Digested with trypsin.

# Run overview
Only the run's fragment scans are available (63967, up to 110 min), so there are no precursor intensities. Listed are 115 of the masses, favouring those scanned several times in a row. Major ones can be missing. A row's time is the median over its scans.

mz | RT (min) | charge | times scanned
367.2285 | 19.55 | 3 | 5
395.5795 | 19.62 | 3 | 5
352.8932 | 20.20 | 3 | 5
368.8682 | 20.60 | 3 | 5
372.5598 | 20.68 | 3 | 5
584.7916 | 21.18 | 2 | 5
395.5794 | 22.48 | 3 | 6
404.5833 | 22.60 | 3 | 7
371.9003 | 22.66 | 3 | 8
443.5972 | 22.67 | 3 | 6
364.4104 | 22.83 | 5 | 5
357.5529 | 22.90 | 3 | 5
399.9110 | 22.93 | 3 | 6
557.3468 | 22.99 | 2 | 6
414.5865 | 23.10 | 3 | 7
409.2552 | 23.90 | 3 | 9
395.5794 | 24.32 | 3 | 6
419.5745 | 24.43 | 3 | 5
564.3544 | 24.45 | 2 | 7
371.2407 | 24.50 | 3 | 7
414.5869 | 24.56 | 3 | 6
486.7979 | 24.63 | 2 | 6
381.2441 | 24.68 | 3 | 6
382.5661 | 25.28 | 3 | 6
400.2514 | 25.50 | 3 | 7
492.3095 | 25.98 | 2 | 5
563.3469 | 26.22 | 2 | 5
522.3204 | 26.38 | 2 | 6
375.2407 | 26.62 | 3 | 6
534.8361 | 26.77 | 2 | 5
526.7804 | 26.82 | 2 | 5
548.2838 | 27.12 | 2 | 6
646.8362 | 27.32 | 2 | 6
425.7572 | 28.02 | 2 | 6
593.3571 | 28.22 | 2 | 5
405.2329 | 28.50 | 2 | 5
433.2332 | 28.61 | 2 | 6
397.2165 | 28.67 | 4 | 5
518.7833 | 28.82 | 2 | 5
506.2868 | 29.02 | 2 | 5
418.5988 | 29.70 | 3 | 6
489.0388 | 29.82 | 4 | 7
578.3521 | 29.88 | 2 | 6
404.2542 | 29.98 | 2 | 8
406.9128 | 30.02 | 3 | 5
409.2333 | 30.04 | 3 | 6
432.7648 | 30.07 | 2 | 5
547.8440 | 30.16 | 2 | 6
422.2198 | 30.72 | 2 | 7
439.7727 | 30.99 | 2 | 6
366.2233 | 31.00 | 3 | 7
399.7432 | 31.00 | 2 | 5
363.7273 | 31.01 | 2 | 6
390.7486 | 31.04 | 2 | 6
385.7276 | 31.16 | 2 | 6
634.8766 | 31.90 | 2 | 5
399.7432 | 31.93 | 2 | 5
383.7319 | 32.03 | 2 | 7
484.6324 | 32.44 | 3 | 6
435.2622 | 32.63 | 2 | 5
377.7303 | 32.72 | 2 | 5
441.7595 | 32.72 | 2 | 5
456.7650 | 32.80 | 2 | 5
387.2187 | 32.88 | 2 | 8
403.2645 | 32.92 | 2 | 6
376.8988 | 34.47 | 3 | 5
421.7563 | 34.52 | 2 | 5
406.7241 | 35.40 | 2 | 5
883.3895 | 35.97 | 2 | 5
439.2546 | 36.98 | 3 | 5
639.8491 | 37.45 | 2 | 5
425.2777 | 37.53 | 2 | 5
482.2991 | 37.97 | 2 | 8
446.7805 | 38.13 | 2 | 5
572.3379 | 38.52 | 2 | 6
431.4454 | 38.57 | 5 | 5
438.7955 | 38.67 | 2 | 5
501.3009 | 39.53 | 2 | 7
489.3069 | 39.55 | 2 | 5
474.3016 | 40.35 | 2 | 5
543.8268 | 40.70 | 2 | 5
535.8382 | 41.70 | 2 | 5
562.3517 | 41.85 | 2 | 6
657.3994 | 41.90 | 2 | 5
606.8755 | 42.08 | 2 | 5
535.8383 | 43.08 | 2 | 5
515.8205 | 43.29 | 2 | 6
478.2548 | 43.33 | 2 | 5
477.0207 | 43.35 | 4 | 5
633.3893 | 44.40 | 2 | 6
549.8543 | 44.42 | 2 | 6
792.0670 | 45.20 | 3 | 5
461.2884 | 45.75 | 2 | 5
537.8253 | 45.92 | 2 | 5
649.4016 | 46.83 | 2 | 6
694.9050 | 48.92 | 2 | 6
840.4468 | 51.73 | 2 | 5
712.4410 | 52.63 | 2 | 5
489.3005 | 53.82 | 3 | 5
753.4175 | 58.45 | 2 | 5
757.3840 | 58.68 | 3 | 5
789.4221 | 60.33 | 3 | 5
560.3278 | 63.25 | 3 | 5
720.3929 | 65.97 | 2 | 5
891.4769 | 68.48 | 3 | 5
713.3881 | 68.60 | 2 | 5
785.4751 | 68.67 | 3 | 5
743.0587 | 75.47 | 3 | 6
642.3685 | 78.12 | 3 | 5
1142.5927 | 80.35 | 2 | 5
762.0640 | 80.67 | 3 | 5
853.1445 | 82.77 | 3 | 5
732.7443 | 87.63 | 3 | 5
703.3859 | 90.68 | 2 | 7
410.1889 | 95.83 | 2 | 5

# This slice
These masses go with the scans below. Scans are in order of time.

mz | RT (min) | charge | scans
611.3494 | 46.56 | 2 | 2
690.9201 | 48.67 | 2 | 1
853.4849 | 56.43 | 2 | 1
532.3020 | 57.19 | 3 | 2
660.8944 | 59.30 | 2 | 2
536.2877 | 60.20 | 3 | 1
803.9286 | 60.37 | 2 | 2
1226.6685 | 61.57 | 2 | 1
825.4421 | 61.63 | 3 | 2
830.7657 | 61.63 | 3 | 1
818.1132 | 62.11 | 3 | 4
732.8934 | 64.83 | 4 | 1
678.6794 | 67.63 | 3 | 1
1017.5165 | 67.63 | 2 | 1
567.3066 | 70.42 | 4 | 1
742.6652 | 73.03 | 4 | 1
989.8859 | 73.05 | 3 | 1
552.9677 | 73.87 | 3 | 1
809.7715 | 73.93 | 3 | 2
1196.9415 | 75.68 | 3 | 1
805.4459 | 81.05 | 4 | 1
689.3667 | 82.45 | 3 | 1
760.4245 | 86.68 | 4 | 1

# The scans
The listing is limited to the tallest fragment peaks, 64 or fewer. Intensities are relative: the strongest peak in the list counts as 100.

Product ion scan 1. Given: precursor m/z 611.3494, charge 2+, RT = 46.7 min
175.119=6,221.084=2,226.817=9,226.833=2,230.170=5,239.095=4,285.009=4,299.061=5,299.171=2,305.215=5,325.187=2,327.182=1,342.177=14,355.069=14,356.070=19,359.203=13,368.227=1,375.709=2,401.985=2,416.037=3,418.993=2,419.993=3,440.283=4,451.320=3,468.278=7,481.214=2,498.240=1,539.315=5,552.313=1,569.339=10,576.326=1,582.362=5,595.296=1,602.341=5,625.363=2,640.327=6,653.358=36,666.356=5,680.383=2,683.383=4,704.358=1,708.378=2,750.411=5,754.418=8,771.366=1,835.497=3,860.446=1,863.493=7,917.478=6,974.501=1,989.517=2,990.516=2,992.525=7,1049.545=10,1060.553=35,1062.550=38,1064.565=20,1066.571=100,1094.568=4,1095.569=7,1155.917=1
Assignments:
| m/z | ion |
|---|---|
| 653.36 | b3 |
| 342.18 | y3-NH3 |
| 359.20 | y3 |
| 569.34 | y5 |
| 754.42 | y7 |
| 863.49 | b5 |
| 468.28 | b1 |
| 175.12 | y1 |
| 539.32 | b2 |
| 750.41 | b4 |
| 602.34 | parent-H2O²⁺ |
| 305.22 | whole tag |
| 666.36 | y6-NH3 |
| 683.38 | y6 |
| 440.28 | a1 |
| 835.50 | a5 |
| 625.36 | a3 |
| 325.19 | int NPI |
| 552.31 | y5-NH3 |
Sequence: [TMTpro]-YANPIPSR - secure, 99%

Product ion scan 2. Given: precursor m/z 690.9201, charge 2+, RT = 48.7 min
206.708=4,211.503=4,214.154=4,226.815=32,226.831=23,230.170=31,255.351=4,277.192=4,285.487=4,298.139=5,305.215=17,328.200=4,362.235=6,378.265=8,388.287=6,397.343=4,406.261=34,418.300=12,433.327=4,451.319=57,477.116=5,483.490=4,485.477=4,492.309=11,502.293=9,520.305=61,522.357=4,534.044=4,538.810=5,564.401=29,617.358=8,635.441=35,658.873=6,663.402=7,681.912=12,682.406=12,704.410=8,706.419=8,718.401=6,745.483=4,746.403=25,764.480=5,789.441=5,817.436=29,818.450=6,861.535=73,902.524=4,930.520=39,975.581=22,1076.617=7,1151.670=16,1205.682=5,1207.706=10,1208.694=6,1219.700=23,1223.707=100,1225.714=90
Assignments:
| m/z | ion |
|---|---|
| 861.54 | y5 |
| 520.31 | b2 |
| 451.32 | y1 |
| 930.52 | b6 |
| 635.44 | y3 |
| 406.26 | b1 |
| 817.44 | b5 |
| 564.40 | y2 |
| 746.40 | b4 |
| 975.58 | y6 |
| 305.22 | whole tag |
| 682.41 | parent-NH3²⁺ |
| 681.91 | parent-H2O²⁺ |
| 492.31 | a2 |
| 502.29 | b2-H2O |
| 617.36 | b3 |
| 378.27 | a1 |
| 718.40 | a4 |
| 298.14 | int PEA |
| 789.44 | a5 |
| 764.48 | y4 |
| 902.52 | a6 |
Sequence: [TMTpro]-TNPEALK[TMTpro] - secure, 99%

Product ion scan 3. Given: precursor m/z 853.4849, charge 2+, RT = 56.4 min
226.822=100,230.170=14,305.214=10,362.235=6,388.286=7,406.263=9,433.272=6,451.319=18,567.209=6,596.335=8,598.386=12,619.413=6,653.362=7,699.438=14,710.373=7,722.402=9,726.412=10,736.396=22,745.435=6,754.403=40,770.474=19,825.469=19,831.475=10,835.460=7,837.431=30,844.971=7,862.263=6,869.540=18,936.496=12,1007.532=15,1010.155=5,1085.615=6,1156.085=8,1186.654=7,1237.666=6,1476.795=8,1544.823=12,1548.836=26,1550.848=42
Assignments:
| m/z | ion |
|---|---|
| 837.43 | b5 |
| 770.47 | y4 |
| 869.54 | y5 |
| 451.32 | y1 |
| 1007.53 | b7 |
| 699.44 | y3 |
| 936.50 | b6 |
| 598.39 | y2 |
| 305.21 | whole tag |
| 722.40 | b4 |
| 406.26 | b1 |
| 844.97 | parent-NH3²⁺ |
| 1186.65 | y8 |
| 1085.62 | y7 |
Sequence: [TMTpro]-TNTTDVATFK[TMTpro] - secure, 99%

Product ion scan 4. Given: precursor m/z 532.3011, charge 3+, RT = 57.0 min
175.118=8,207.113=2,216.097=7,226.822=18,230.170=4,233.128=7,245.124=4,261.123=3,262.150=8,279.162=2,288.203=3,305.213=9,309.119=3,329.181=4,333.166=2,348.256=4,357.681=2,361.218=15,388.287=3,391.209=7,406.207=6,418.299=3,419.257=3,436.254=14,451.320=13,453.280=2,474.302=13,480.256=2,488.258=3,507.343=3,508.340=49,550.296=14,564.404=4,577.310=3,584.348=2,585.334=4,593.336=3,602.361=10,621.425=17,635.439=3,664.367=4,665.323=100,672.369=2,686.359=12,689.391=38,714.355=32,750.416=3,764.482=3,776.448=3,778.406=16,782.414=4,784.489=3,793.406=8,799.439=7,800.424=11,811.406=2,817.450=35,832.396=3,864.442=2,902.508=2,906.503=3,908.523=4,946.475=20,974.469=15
Assignments:
| m/z | ion |
|---|---|
| 508.34 | y2 |
| 714.36 | b6 |
| 946.48 | a8 |
| 621.43 | y3 |
| 974.47 | b8 |
| 451.32 | y1 |
| 686.36 | a6 |
| 305.21 | whole tag |
| 391.21 | b3 |
| 406.21 | b7²⁺ |
| 784.49 | y4 |
| 488.26 | b4 |
| 207.11 | a2 |
| 357.68 | b6²⁺ |
| 811.41 | b7 |
| 480.26 | int RPPE |
Sequence: SFRPPEPYLGK[TMTpro] - secure, 99%

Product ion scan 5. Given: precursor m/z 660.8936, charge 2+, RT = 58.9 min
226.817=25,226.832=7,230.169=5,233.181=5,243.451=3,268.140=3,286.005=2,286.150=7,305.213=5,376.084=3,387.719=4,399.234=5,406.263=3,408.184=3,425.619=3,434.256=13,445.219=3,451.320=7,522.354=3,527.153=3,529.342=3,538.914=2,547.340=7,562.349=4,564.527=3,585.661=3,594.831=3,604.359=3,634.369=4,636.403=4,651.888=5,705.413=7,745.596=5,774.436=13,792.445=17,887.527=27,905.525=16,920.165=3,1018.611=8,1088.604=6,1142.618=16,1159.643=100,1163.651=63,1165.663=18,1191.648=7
Assignments:
| m/z | ion |
|---|---|
| 887.53 | y8 |
| 792.45 | b5 |
| 905.53 | b6 |
| 434.26 | b1 |
| 774.44 | y7 |
| 1018.61 | b7 |
| 547.34 | b2 |
| 286.15 | y2-NH3 |
| 705.41 | b4 |
| 399.23 | y3-NH3 |
| 651.89 | parent-H2O²⁺ |
| 305.21 | whole tag |
| 387.72 | y7²⁺ |
| 634.37 | b3 |
| 406.26 | a1 |
| 529.34 | y4 |
Sequence: [TMTpro]-EISASLIQR - secure, 99%

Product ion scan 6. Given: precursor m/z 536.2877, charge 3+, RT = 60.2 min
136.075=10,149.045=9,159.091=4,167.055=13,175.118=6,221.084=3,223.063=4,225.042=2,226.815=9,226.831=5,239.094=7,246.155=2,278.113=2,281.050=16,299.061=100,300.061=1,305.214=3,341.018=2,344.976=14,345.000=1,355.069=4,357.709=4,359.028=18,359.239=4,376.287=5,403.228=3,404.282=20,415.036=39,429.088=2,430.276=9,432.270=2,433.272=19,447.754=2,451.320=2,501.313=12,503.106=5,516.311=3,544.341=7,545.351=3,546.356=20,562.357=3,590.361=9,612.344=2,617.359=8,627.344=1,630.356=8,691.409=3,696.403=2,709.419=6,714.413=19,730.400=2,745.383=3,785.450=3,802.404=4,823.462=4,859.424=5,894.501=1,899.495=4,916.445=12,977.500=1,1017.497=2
Assignments:
| m/z | ion |
|---|---|
| 404.28 | b1 |
| 916.45 | y10 |
| 501.31 | y5 |
| 430.28 | y4 |
| 590.36 | b2 |
| 630.36 | y6 |
| 175.12 | y1 |
| 859.42 | y9 |
| 376.29 | a1 |
| 359.24 | y3 |
| 802.40 | y8 |
| 159.09 | imm W |
| 305.21 | whole tag |
| 691.41 | b3 |
| 745.38 | y7 |
| 612.34 | y6-H2O |
| 246.16 | y2 |
| 1017.50 | y11 |
| 977.50 | b7 |
Sequence: [TMTpro]-VWTGGGDEAALAR - secure, 99%
Probable co-eluting peptide: [TMTpro]-QLYNAPTIVER, charge 3, m/z 536.64; its peaks: y3 403.23, y4 516.31, b2 546.36, y5 617.36, b3 709.42, y6 714.41, y7 785.45, b4 823.46, b5 894.50, y8 899.50

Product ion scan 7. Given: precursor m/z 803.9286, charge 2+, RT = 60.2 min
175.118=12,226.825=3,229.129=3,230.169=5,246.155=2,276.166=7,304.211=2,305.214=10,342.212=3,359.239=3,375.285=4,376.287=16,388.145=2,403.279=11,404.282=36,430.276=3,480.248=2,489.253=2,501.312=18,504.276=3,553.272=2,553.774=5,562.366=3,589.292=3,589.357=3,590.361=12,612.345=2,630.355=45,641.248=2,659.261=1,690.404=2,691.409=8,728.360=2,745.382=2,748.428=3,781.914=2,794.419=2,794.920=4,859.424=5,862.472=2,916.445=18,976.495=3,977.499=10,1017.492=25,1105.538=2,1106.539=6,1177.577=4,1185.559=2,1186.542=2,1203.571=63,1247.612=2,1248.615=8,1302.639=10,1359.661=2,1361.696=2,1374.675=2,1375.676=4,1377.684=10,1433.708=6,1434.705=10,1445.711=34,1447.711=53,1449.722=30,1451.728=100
The same neutral mass as scan 6, in a different charge state and at about the same time. Recurring here: that scan's y3, y4, y5, y6, y7, y9, y10 and y11.
Assignments:
| m/z | ion |
|---|---|
| 1203.57 | y12 |
| 630.36 | y6 |
| 404.28 | b1 |
| 1017.49 | y11 |
| 916.45 | y10 |
| 501.31 | y5 |
| 376.29 | a1 |
| 175.12 | y1 |
| 590.36 | b2 |
| 977.50 | b7 |
| 305.21 | whole tag |
| 1248.62 | b10 |
| 691.41 | b3 |
| 1106.54 | b8 |
| 859.42 | y9 |
| 1177.58 | b9 |
| 794.92 | parent-H2O²⁺ |
| 748.43 | b4 |
| 430.28 | y4 |
| 229.13 | y2-NH3 |
| 359.24 | y3 |
| 342.21 | y3-NH3 |
| 562.37 | a2 |
| 246.16 | y2 |
| 1361.70 | b11 |
| 612.35 | y6-H2O |
| 1185.56 | y12-H2O |
| 862.47 | b6 |
| 1186.54 | y12-NH3 |
| 745.38 | y7 |
| 728.36 | y7-NH3 |
Sequence: [TMTpro]-VWTGGGDEAALAR - secure, 99%

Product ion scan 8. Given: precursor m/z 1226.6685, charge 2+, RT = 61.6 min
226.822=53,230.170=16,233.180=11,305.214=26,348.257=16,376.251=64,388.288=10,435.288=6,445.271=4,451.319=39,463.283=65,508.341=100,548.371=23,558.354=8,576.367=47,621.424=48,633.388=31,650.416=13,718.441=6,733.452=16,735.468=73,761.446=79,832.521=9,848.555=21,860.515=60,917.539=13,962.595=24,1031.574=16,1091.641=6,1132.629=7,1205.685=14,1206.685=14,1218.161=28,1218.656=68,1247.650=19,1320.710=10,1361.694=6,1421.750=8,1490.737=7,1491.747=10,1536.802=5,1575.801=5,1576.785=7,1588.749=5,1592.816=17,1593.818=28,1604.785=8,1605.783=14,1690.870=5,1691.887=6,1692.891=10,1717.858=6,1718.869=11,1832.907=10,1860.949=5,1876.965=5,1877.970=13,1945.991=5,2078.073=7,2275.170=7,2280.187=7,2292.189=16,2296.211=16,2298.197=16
Assignments:
| m/z | ion |
|---|---|
| 508.34 | y2 |
| 761.45 | b5 |
| 735.47 | y4 |
| 1218.66 | parent-NH3²⁺ 13C |
| 463.28 | b2 |
| 376.25 | b1 |
| 860.52 | b6 |
| 621.42 | y3 |
| 576.37 | b3 |
| 451.32 | y1 |
| 633.39 | b4 |
| 1218.16 | parent-NH3²⁺ |
| 1593.82 | y12 13C |
| 305.21 | whole tag |
| 962.60 | y6 |
| 548.37 | a3 |
| 848.56 | y5 |
| 1247.65 | b10 |
| 1592.82 | y12 |
| 1031.57 | b8 |
| 733.45 | a5 |
| 348.26 | a1 |
| 1206.69 | y8 13C |
| 1605.78 | b13 13C |
| 1205.69 | y8 |
| 917.54 | b7 |
| 1718.87 | b14 13C |
| 1491.75 | b12 13C |
| 1320.71 | y9 |
| 1692.89 | y13 13C |
| 832.52 | a6 |
| 558.35 | b3-H2O |
| 1604.79 | b13 |
| 1421.75 | y10 |
| 1576.79 | a13 |
| 1132.63 | b9 |
| 1490.74 | b12 |
| 1717.86 | b14 |
| 1091.64 | y7 |
| 718.44 | y4-NH3 |
| 1361.69 | b11 |
| 1691.89 | y13 |
| 435.29 | a2 |
| 1876.97 | y15 |
| 1575.80 | y12-NH3 |
| 445.27 | b2-H2O |
Sequence: [TMTpro]-ASIGQVGNTDNENINLGK[TMTpro] - secure, 99%

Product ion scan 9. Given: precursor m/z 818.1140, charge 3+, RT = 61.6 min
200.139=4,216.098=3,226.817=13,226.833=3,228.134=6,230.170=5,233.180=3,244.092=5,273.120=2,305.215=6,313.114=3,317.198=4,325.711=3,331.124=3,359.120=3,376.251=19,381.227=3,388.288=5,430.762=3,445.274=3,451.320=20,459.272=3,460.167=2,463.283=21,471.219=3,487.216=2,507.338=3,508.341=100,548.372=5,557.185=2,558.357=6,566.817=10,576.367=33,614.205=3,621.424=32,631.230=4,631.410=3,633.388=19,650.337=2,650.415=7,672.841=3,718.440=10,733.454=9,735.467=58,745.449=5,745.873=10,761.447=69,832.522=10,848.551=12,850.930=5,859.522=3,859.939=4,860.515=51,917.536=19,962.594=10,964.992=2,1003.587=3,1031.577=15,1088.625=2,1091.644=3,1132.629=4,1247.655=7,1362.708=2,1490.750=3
Same neutral mass as scan 8, in a different charge state and at about the same time. Shared peaks include that scan's b12, y1, y2, y3, y4, y5, y6 and y7.
Assignments:
| m/z | ion |
|---|---|
| 508.34 | y2 |
| 761.45 | b5 |
| 735.47 | y4 |
| 860.52 | b6 |
| 576.37 | b3 |
| 621.42 | y3 |
| 463.28 | b2 |
| 451.32 | y1 |
| 917.54 | b7 |
| 376.25 | b1 |
| 633.39 | b4 |
| 1031.58 | b8 |
| 848.55 | y5 |
| 718.44 | y4-NH3 |
| 962.59 | y6 |
| 832.52 | a6 |
| 733.45 | a5 |
| 1247.66 | b10 |
| 228.13 | int QV |
| 305.22 | whole tag |
| 558.36 | b3-H2O |
| 244.09 | int NE |
| 548.37 | a3 |
| 1132.63 | b9 |
| 200.14 | int QV-CO |
| 445.27 | b2-H2O |
| 331.12 | int NTD |
| 471.22 | int NENI |
| 313.11 | int NTD-H2O |
| 1490.75 | b12 |
| 359.12 | int DNE |
| 1003.59 | a8 |
| 1091.64 | y7 |
| 216.10 | int NT |
| 273.12 | int GNT |
| 460.17 | int TDNE |
Sequence: [TMTpro]-ASIGQVGNTDNENINLGK[TMTpro] - secure, 99%

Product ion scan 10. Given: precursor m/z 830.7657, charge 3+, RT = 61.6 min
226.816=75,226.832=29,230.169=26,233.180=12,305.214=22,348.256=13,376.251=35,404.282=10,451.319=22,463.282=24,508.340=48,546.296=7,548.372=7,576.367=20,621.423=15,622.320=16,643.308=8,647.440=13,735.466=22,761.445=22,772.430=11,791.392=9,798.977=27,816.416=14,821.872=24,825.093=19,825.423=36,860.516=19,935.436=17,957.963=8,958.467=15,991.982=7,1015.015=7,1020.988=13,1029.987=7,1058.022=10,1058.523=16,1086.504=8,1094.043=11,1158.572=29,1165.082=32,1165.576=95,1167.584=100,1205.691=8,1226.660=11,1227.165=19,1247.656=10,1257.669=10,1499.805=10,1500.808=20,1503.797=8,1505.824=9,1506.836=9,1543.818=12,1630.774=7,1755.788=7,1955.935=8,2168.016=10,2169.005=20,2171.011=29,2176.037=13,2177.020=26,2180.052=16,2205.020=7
Against scan 8, the neutral mass is about 37.95 Da heavier. Recurring here: that scan's b3, b5, b6, b10, y1, y2, y3 and y4. Moved by the same mass: that scan's y12 to 1630.77.
Assignments:
| m/z | ion |
|---|---|
| 508.34 | y2 |
| 825.42 | parent-NH3³⁺ 13C |
| 376.25 | b1 |
| 463.28 | b2 |
| 735.47 | y4 |
| 761.45 | b5 |
| 451.32 | y1 |
| 305.21 | whole tag |
| 576.37 | b3 |
| 860.52 | b6 |
| 825.09 | parent-NH3³⁺ |
| 622.32 | y8²⁺ |
| 1058.52 | y17²⁺ 13C |
| 621.42 | y3 |
| 958.47 | y15²⁺ 13C |
| 348.26 | a1 |
| 1058.02 | y17²⁺ |
| 1247.66 | b10 |
| 957.96 | y15²⁺ |
| 548.37 | a3 |
| 1630.77 | y12 |
Sequence: [TMTpro]-ASIGQVGNTDNENINLGK[TMTpro] + a potassium ion in place of a proton (+37.956 Da) (site open) - probable, 90%

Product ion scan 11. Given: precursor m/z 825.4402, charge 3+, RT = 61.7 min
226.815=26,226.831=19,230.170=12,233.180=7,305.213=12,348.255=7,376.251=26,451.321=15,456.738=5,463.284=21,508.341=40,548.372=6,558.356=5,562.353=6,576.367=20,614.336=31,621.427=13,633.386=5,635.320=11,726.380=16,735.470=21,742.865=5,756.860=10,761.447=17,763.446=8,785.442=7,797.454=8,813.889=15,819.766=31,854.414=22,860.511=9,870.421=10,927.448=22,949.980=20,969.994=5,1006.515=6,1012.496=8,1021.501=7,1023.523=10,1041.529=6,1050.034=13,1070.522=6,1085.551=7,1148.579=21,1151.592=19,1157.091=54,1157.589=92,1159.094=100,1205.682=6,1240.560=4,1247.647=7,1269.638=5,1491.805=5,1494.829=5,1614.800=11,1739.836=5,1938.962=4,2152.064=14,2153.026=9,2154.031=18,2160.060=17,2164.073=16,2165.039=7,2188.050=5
Compared with scan 8, this peptide measures about 21.98 Da heavier. Shared peaks include that scan's b4, b5, b6, y1, y2, y3, y4 and y8. Shifted by that mass: that scan's b10 to 1269.64, b14 to 1739.84, y12 to 1614.80.
Assignments:
| m/z | ion |
|---|---|
| 508.34 | y2 |
| 819.77 | parent-NH3³⁺ |
| 376.25 | b1 |
| 735.47 | y4 |
| 463.28 | b2 |
| 576.37 | b3 |
| 949.98 | y15²⁺ |
| 761.45 | b5 |
| 451.32 | y1 |
| 1050.03 | y17²⁺ |
| 621.43 | y3 |
| 305.21 | whole tag |
| 1614.80 | y12 |
| 860.51 | b6 |
| 348.26 | a1 |
| 548.37 | a3 |
| 1041.53 | y17-NH3²⁺ |
| 1006.52 | y16²⁺ |
| 1205.68 | y8 |
| 558.36 | b3-H2O |
| 633.39 | b4 |
| 1269.64 | b10 |
| 1739.84 | b14 |
Sequence: [TMTpro]-ASIGQVGNTDNENINLGK[TMTpro] and a sodium ion in place of a proton (+21.982 Da), position not fixed by the fragments - probable, 90%

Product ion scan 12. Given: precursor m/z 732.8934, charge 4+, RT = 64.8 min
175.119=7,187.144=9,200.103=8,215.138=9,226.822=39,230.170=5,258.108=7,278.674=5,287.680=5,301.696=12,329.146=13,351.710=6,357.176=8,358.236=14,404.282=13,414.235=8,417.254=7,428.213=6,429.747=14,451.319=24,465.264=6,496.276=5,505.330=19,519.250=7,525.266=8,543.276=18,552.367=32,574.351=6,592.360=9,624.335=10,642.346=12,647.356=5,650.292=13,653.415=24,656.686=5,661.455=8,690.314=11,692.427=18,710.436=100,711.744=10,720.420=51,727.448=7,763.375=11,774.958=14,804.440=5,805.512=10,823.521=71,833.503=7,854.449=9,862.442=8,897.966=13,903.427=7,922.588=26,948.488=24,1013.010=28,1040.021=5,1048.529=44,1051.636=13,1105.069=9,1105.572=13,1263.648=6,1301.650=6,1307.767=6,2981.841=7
Assignments:
| m/z | ion |
|---|---|
| 720.42 | b4 |
| 1048.53 | y18²⁺ |
| 1013.01 | y17²⁺ |
| 948.49 | y16²⁺ |
| 505.33 | b2 |
| 692.43 | a4 |
| 404.28 | b1 |
| 897.97 | y15²⁺ |
| 650.29 | y5 |
| 1105.57 | y19²⁺ 13C |
| 763.38 | y6 |
| 805.51 | a5 |
| 592.36 | b3 |
| 854.45 | y14²⁺ |
| 1105.07 | y19²⁺ |
| 862.44 | y7 |
| 833.50 | b5 |
| 519.25 | y4 |
| 175.12 | y1 |
| 1301.65 | y11 |
| 574.35 | b3-H2O |
| 1040.02 | y18-NH3²⁺ |
| 656.69 | b15³⁺ |
Sequence: [TMTpro]-VTSQIAETSHLRPNEVVIMTNER - secure, 99%

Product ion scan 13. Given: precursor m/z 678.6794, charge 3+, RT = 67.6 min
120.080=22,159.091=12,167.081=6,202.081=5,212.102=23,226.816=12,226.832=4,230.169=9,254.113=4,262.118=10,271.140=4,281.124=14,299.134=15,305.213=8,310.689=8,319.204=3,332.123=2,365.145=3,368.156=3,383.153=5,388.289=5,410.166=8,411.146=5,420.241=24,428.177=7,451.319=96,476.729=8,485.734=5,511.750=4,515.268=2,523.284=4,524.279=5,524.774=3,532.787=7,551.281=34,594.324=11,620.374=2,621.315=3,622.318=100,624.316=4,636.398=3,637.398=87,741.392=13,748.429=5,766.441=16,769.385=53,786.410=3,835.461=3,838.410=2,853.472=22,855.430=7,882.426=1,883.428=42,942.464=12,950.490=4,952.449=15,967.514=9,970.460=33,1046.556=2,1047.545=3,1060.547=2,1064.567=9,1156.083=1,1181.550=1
Assignments:
| m/z | ion |
|---|---|
| 622.32 | b3 |
| 451.32 | y1 |
| 637.40 | y2 |
| 769.39 | b4 |
| 883.43 | b5 |
| 551.28 | b2 |
| 970.46 | b6 |
| 420.24 | b1 |
| 212.10 | int PN |
| 853.47 | y4 |
| 120.08 | imm F |
| 766.44 | y3 |
| 952.45 | b6-H2O |
| 299.13 | int NSP |
| 281.12 | int NSP-H2O |
| 741.39 | a4 |
| 159.09 | imm W |
| 942.46 | a6 |
| 594.32 | a3 |
| 262.12 | int FN |
| 967.51 | y5 |
| 1064.57 | y6 |
| 310.69 | y2-NH3²⁺ |
| 305.21 | whole tag |
| 428.18 | int PNSE |
| 855.43 | a5 |
| 532.79 | y6²⁺ |
| 202.08 | int NS |
| 748.43 | y3-H2O |
| 524.28 | y6-NH3²⁺ |
| 950.49 | y5-NH3 |
| 523.28 | a2 |
| 624.32 | y8-H2O²⁺ |
| 1047.55 | y6-NH3 |
| 835.46 | y4-H2O |
| 319.20 | y2²⁺ |
| 1046.56 | y6-H2O |
| 620.37 | y2-NH3 |
| 1181.55 | b8 |
Sequence: [TMTpro]-DMAFNSPNSEWK[TMTpro] - secure, 99%

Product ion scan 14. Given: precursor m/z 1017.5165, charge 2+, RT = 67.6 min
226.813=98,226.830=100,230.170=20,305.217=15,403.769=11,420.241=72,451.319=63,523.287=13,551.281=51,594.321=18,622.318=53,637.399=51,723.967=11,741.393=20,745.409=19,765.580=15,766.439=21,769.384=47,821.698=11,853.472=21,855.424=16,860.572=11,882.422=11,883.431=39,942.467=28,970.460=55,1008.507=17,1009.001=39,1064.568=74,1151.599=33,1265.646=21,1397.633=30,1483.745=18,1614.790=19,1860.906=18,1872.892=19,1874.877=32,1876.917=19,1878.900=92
The same neutral mass as scan 13, at another charge and at about the same time. The peaks in common include scan 13's b4, b5, b6, y1, y2, y3, y4 and y6.
Assignments:
| m/z | ion |
|---|---|
| 1064.57 | y6 |
| 420.24 | b1 |
| 451.32 | y1 |
| 970.46 | b6 |
| 622.32 | b3 |
| 637.40 | y2 |
| 551.28 | b2 |
| 769.38 | b4 |
| 883.43 | b5 |
| 1009.00 | parent-NH3²⁺ |
| 1151.60 | y7 |
| 1397.63 | b10 |
| 942.47 | a6 |
| 853.47 | y4 |
| 1265.65 | y8 |
| 766.44 | y3 |
| 741.39 | a4 |
| 1614.79 | y11 |
| 1483.75 | y10 |
| 594.32 | a3 |
| 1008.51 | parent-H2O²⁺ |
| 305.22 | whole tag |
| 523.29 | a2 |
Sequence: [TMTpro]-DMAFNSPNSEWK[TMTpro] - secure, 99%

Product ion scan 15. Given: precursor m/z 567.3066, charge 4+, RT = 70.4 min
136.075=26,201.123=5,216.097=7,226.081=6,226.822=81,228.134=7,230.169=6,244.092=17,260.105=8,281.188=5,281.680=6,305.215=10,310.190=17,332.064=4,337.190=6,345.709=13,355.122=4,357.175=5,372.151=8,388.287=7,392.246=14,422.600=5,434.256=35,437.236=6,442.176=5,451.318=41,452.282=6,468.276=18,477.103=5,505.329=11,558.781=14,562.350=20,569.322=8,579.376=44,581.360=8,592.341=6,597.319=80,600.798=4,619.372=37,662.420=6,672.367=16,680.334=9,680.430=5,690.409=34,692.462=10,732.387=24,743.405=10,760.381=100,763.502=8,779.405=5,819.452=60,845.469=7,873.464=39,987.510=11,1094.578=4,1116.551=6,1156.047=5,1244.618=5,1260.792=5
Assignments:
| m/z | ion |
|---|---|
| 760.38 | b3 |
| 597.32 | b2 |
| 579.38 | y2 |
| 451.32 | y1 |
| 873.46 | b4 |
| 434.26 | b1 |
| 136.08 | imm Y |
| 732.39 | a3 |
| 562.35 | y2-NH3 |
| 244.09 | int NE |
| 987.51 | b5 |
| 305.22 | whole tag |
| 692.46 | y3 |
| 763.50 | y4 |
| 569.32 | a2 |
| 260.11 | int QM |
| 372.15 | int NEQ |
| 845.47 | a4 |
| 228.13 | int LN |
| 216.10 | int NE-CO |
| 281.68 | y2-NH3²⁺ |
| 226.08 | int NE-H2O |
| 1116.55 | b6 |
| 1244.62 | b7 |
| 357.18 | int LNE |
Sequence: [TMTpro]-EYYLNEQMQAIQK[TMTpro] - secure, 99%

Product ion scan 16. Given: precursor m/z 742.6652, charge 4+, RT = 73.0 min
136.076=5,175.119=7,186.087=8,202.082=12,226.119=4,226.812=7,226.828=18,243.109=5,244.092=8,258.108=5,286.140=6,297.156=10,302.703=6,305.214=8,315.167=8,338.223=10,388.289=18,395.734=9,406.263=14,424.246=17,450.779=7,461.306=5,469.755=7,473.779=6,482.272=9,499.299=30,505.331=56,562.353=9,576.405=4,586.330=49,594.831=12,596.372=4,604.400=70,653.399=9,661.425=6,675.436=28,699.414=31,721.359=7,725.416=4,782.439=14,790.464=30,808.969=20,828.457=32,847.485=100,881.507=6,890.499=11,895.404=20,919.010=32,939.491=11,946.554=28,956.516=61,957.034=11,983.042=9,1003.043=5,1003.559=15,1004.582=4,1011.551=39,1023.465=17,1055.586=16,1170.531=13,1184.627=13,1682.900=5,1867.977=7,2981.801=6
Assignments:
| m/z | ion |
|---|---|
| 847.49 | b6 |
| 604.40 | b3 |
| 956.52 | y8 |
| 505.33 | b2 |
| 586.33 | y5 |
| 1011.55 | y15²⁺ |
| 919.01 | y13²⁺ |
| 828.46 | y7 |
| 699.41 | y6 |
| 790.46 | b5 |
| 499.30 | y4 |
| 675.44 | b4 |
| 946.55 | b7 |
| 808.97 | y11²⁺ |
| 1055.59 | y9 |
| 782.44 | int GYK[TMTpro]E |
| 406.26 | b1 |
| 1184.63 | y10 |
| 939.49 | y8-NH3 |
| 957.03 | b13²⁺ |
| 890.50 | y12²⁺ |
| 983.04 | y14²⁺ |
| 562.35 | int K[TMTpro]E |
| 482.27 | y4-NH3 |
| 653.40 | int GYK[TMTpro] |
| 244.09 | int ADG |
| 186.09 | int GQ |
| 305.21 | whole tag |
| 175.12 | y1 |
| 469.76 | y8-H2O²⁺ |
| 286.14 | int VAD |
| 661.43 | int K[TMTpro]EV |
| 1003.04 | y15-NH3²⁺ |
| 243.11 | int GQG |
| 258.11 | int QE |
| 136.08 | imm Y |
| 725.42 | int YK[TMTpro]E |
| 596.37 | int YK[TMTpro] |
| 576.41 | a3 |
Sequence: [TMTpro]-TVVADGVGQGYK[TMTpro]EVQEISPNLR - secure, 99%

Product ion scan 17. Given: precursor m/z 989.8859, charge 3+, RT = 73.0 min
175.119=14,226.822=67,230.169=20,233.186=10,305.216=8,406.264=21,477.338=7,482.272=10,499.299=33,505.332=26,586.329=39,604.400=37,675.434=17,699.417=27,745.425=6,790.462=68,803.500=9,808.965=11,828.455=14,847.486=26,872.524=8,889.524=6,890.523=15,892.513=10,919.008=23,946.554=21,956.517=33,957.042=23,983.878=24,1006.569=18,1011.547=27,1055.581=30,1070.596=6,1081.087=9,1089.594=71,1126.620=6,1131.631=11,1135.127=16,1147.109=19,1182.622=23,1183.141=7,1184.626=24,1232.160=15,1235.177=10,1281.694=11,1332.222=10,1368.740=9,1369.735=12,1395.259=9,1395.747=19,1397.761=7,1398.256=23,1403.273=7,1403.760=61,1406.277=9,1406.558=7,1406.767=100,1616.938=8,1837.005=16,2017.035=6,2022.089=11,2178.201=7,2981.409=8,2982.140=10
Same neutral mass as scan 16, at another charge and at about the same time. Shared peaks include scan 16's y6, y7, y8, y9, y10, y11²⁺, y13²⁺ and y15²⁺.
Assignments:
| m/z | ion |
|---|---|
| 1089.59 | y17²⁺ |
| 790.46 | b5 |
| 586.33 | y5 |
| 604.40 | b3 |
| 499.30 | y4 |
| 956.52 | y8 |
| 1055.58 | y9 |
| 1011.55 | y15²⁺ |
| 699.42 | y6 |
| 505.33 | b2 |
| 847.49 | b6 |
| 1184.63 | y10 |
| 983.88 | parent-H2O³⁺ |
| 957.04 | b13²⁺ |
| 1182.62 | y19²⁺ |
| 919.01 | y13²⁺ |
| 946.55 | b7 |
| 406.26 | b1 |
| 1147.11 | y18²⁺ |
| 1006.57 | b14²⁺ |
| 675.43 | b4 |
| 1135.13 | b16²⁺ |
| 1837.01 | y13 |
| 1232.16 | y20²⁺ |
| 175.12 | y1 |
| 828.46 | y7 |
| 2022.09 | y15 |
| 808.97 | y11²⁺ |
| 1131.63 | b9 |
| 1281.69 | y21²⁺ |
| 892.51 | b12²⁺ |
| 482.27 | y4-NH3 |
| 1332.22 | b20-NH3²⁺ |
| 1235.18 | b18²⁺ |
| 1081.09 | y17-NH3²⁺ |
| 305.22 | whole tag |
| 1616.94 | y11 |
| 477.34 | a2 |
| 1183.14 | b17-NH3²⁺ |
| 2178.20 | y17 |
| 1126.62 | b16-NH3²⁺ |
| 1070.60 | b15²⁺ |
Sequence: [TMTpro]-TVVADGVGQGYK[TMTpro]EVQEISPNLR - secure, 99%

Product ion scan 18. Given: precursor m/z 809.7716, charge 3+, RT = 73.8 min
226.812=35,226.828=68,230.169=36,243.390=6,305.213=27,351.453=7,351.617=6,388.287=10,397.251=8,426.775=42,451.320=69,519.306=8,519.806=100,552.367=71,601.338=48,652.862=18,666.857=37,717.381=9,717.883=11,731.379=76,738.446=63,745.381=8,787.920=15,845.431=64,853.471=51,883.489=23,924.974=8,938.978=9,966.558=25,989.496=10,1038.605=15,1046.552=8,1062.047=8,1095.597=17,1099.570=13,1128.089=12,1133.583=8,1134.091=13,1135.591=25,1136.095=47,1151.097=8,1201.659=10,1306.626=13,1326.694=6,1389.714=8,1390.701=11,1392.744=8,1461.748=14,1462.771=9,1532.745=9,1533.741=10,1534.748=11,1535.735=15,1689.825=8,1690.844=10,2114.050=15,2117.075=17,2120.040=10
Assignments:
| m/z | ion |
|---|---|
| 519.81 | b4²⁺ |
| 731.38 | b7²⁺ |
| 552.37 | y2 |
| 451.32 | y1 |
| 845.43 | b9²⁺ |
| 738.45 | y3 |
| 853.47 | y4 |
| 601.34 | b5²⁺ |
| 426.78 | b2²⁺ |
| 666.86 | b6²⁺ |
| 305.21 | whole tag |
| 966.56 | y5 |
| 1095.60 | y6 |
| 787.92 | b8²⁺ |
| 1038.61 | b4 |
| 1461.75 | b7 |
| 1201.66 | b5 |
Sequence: [TMTpro]-K[TMTpro]DADYMELDWTK[TMTpro] - secure, 99%

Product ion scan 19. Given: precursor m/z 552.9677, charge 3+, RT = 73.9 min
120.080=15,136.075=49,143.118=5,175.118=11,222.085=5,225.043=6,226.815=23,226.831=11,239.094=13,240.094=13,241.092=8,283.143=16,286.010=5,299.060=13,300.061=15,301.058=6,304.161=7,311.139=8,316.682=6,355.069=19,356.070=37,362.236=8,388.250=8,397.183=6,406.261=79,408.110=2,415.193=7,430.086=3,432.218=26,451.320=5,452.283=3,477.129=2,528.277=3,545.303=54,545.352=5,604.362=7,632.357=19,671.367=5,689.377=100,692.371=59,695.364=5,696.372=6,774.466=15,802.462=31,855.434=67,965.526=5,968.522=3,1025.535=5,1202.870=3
Assignments:
| m/z | ion |
|---|---|
| 689.38 | b4 |
| 406.26 | b1 |
| 855.43 | y6 |
| 692.37 | y5 |
| 545.30 | y4 |
| 136.08 | imm Y |
| 802.46 | b5 |
| 432.22 | y3 |
| 632.36 | b3 |
| 283.14 | int YF-CO |
| 120.08 | imm F |
| 774.47 | a5 |
| 175.12 | y1 |
| 311.14 | int YF |
| 304.16 | y2 |
| 415.19 | y3-NH3 |
| 604.36 | a3 |
| 1025.54 | y8 |
| 965.53 | b6 |
| 671.37 | b4-H2O |
| 528.28 | y4-NH3 |
| 968.52 | y7 |
Sequence: [TMTpro]-TPEGIYFLQER - probable, 95%

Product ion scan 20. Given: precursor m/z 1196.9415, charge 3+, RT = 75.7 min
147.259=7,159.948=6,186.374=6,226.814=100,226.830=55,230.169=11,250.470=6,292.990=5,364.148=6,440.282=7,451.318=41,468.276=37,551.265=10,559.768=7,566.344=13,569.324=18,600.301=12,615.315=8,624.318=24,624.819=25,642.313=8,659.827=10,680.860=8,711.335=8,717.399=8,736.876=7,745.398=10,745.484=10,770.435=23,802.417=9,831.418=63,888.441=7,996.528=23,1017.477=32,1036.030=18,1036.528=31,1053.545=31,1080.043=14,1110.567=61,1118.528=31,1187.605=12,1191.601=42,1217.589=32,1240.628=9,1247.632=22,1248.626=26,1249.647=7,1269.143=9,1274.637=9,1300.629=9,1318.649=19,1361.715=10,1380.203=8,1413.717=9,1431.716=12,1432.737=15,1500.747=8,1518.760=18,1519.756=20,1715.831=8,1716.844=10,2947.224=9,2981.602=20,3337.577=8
Assignments:
| m/z | ion |
|---|---|
| 831.42 | b4 |
| 1110.57 | y8 |
| 451.32 | y1 |
| 468.28 | b1 |
| 1017.48 | b6 |
| 1217.59 | b8 |
| 1036.53 | y7-NH3 |
| 1118.53 | b7 |
| 1053.55 | y7 |
| 1248.63 | y9 13C |
| 624.82 | y9²⁺ 13C |
| 624.32 | y9²⁺ |
| 996.53 | y6 |
| 770.44 | y4 |
| 1247.63 | y9 |
| 1519.76 | b11 13C |
| 1318.65 | b9 |
| 1036.03 | y17²⁺ |
| 569.32 | b2 |
| 1518.76 | b11 |
| 566.34 | y2 |
| 1431.72 | b10 |
| 1413.72 | b10-H2O |
| 1300.63 | b9-H2O |
| 615.32 | y9-H2O²⁺ |
| 1500.75 | b11-H2O |
| 680.86 | y10²⁺ |
| 440.28 | a1 |
| 888.44 | b5 |
| 364.15 | int TFD |
Sequence: [TMTpro]-YTFDGETVTLSPSQGVNQLHGGPEGFDK[TMTpro] - secure, 99%

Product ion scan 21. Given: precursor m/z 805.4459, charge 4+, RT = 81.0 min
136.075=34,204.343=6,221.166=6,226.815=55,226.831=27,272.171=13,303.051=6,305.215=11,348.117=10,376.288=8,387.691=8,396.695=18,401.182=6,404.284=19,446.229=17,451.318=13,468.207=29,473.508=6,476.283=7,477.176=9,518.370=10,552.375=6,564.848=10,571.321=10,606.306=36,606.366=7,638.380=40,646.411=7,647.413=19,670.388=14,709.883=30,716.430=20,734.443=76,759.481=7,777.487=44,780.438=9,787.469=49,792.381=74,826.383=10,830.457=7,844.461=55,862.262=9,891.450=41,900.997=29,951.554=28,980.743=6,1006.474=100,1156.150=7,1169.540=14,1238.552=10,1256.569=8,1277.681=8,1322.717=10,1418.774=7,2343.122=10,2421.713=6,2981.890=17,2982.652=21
Assignments:
| m/z | ion |
|---|---|
| 844.46 | b9²⁺ |
| 638.38 | b5²⁺ |
| 136.08 | imm Y |
| 709.88 | y14²⁺ |
| 468.21 | int PPSAD |
| 901.00 | b10²⁺ |
| 951.55 | y9 |
| 404.28 | b1 |
| 670.39 | y6 |
| 272.17 | y2 |
| 305.22 | whole tag |
| 571.32 | y5 |
| 564.85 | b4²⁺ |
| 376.29 | a1 |
| 1418.77 | y14 |
| 476.28 | y9²⁺ |
Sequence: [TMTpro]-VYEK[TMTpro]FPGEELPPSADPALVAVEPR - probable, 90%

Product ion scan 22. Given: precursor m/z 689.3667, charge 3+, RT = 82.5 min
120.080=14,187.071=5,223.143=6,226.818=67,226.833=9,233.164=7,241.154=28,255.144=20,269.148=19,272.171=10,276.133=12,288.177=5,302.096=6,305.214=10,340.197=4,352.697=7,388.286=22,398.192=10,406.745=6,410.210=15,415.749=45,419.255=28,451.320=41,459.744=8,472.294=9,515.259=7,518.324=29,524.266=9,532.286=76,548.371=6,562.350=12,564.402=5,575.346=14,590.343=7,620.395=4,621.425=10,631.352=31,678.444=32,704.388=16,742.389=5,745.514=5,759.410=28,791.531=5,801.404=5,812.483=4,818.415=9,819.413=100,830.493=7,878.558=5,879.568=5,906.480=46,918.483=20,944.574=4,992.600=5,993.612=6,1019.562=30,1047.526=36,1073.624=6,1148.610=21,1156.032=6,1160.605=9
Assignments:
| m/z | ion |
|---|---|
| 819.41 | b5 |
| 532.29 | y4 |
| 906.48 | y7 |
| 1047.53 | b7 |
| 631.35 | y5 |
| 1019.56 | y8 |
| 518.32 | b2 |
| 759.41 | y6 |
| 419.26 | b1 |
| 1148.61 | y9 |
| 255.14 | y2-NH3 |
| 918.48 | b6 |
| 704.39 | b4 |
| 575.35 | b3 |
| 120.08 | imm F |
| 276.13 | int FQ |
| 305.21 | whole tag |
| 272.17 | y2 |
| 1160.61 | b8 |
| 515.26 | y4-NH3 |
| 302.10 | int GED |
| 801.40 | b5-H2O |
| 187.07 | int GE |
| 742.39 | y6-NH3 |
Sequence: [TMTpro]-NVGEDVELFQVPYPR - secure, 99%

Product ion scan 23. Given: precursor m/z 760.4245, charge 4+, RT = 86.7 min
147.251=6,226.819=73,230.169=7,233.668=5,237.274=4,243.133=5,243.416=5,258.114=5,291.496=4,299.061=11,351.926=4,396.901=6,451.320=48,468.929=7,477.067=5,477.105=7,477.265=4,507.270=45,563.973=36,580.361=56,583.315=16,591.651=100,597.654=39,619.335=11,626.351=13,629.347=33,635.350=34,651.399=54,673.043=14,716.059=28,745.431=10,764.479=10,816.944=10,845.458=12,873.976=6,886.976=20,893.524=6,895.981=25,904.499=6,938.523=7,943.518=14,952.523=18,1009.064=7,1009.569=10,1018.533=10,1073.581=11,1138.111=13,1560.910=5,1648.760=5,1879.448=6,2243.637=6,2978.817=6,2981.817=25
Assignments:
| m/z | ion |
|---|---|
| 580.36 | y2 |
| 651.40 | y3 |
| 451.32 | y1 |
| 507.27 | b8³⁺ |
| 597.65 | b11³⁺ |
| 563.97 | b10³⁺ |
| 635.35 | b12³⁺ |
| 716.06 | b14³⁺ |
| 895.98 | b11²⁺ |
| 886.98 | b11-H2O²⁺ |
| 952.52 | b12²⁺ |
| 943.52 | b12-H2O²⁺ |
| 673.04 | b13³⁺ |
| 1138.11 | b15²⁺ |
| 845.46 | b10²⁺ |
| 1073.58 | b14²⁺ |
| 619.34 | b3 |
| 764.48 | y4 |
| 1009.57 | b13²⁺ 13C |
| 816.94 | b9²⁺ |
| 1009.06 | b13²⁺ |
| 468.93 | b7³⁺ |
| 873.98 | y13-NH3²⁺ |
| 893.52 | y5 |
| 396.90 | b5³⁺ |
| 243.13 | int LE |
Sequence: [TMTpro]-AQDK[TMTpro]HSEDLGTLLEELAEK[TMTpro] - secure, 99%

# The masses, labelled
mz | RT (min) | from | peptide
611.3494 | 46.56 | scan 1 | [TMTpro]-YANPIPSR
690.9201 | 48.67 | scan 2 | [TMTpro]-TNPEALK[TMTpro]
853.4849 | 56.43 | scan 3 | [TMTpro]-TNTTDVATFK[TMTpro]
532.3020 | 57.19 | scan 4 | SFRPPEPYLGK[TMTpro]
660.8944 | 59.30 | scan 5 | [TMTpro]-EISASLIQR
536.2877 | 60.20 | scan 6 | [TMTpro]-VWTGGGDEAALAR
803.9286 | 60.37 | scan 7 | [TMTpro]-VWTGGGDEAALAR
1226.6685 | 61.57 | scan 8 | [TMTpro]-ASIGQVGNTDNENINLGK[TMTpro]
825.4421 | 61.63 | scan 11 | [TMTpro]-ASIGQVGNTDNENINLGK[TMTpro] and a sodium ion in place of a proton (+21.982 Da), position not fixed by the fragments
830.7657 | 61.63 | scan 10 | [TMTpro]-ASIGQVGNTDNENINLGK[TMTpro] and a potassium ion in place of a proton (+37.956 Da), position not fixed by the fragments
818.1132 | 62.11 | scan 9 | [TMTpro]-ASIGQVGNTDNENINLGK[TMTpro]
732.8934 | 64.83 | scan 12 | [TMTpro]-VTSQIAETSHLRPNEVVIMTNER
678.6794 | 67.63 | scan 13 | [TMTpro]-DMAFNSPNSEWK[TMTpro]
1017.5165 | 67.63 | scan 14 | [TMTpro]-DMAFNSPNSEWK[TMTpro]
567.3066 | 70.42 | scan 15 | [TMTpro]-EYYLNEQMQAIQK[TMTpro]
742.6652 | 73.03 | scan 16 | [TMTpro]-TVVADGVGQGYK[TMTpro]EVQEISPNLR
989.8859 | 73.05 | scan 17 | [TMTpro]-TVVADGVGQGYK[TMTpro]EVQEISPNLR
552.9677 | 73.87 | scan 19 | [TMTpro]-TPEGIYFLQER
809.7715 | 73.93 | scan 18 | [TMTpro]-K[TMTpro]DADYMELDWTK[TMTpro]
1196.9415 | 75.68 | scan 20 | [TMTpro]-YTFDGETVTLSPSQGVNQLHGGPEGFDK[TMTpro]
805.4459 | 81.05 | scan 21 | [TMTpro]-VYEK[TMTpro]FPGEELPPSADPALVAVEPR
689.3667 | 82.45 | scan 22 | [TMTpro]-NVGEDVELFQVPYPR
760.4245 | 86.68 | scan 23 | [TMTpro]-AQDK[TMTpro]HSEDLGTLLEELAEK[TMTpro]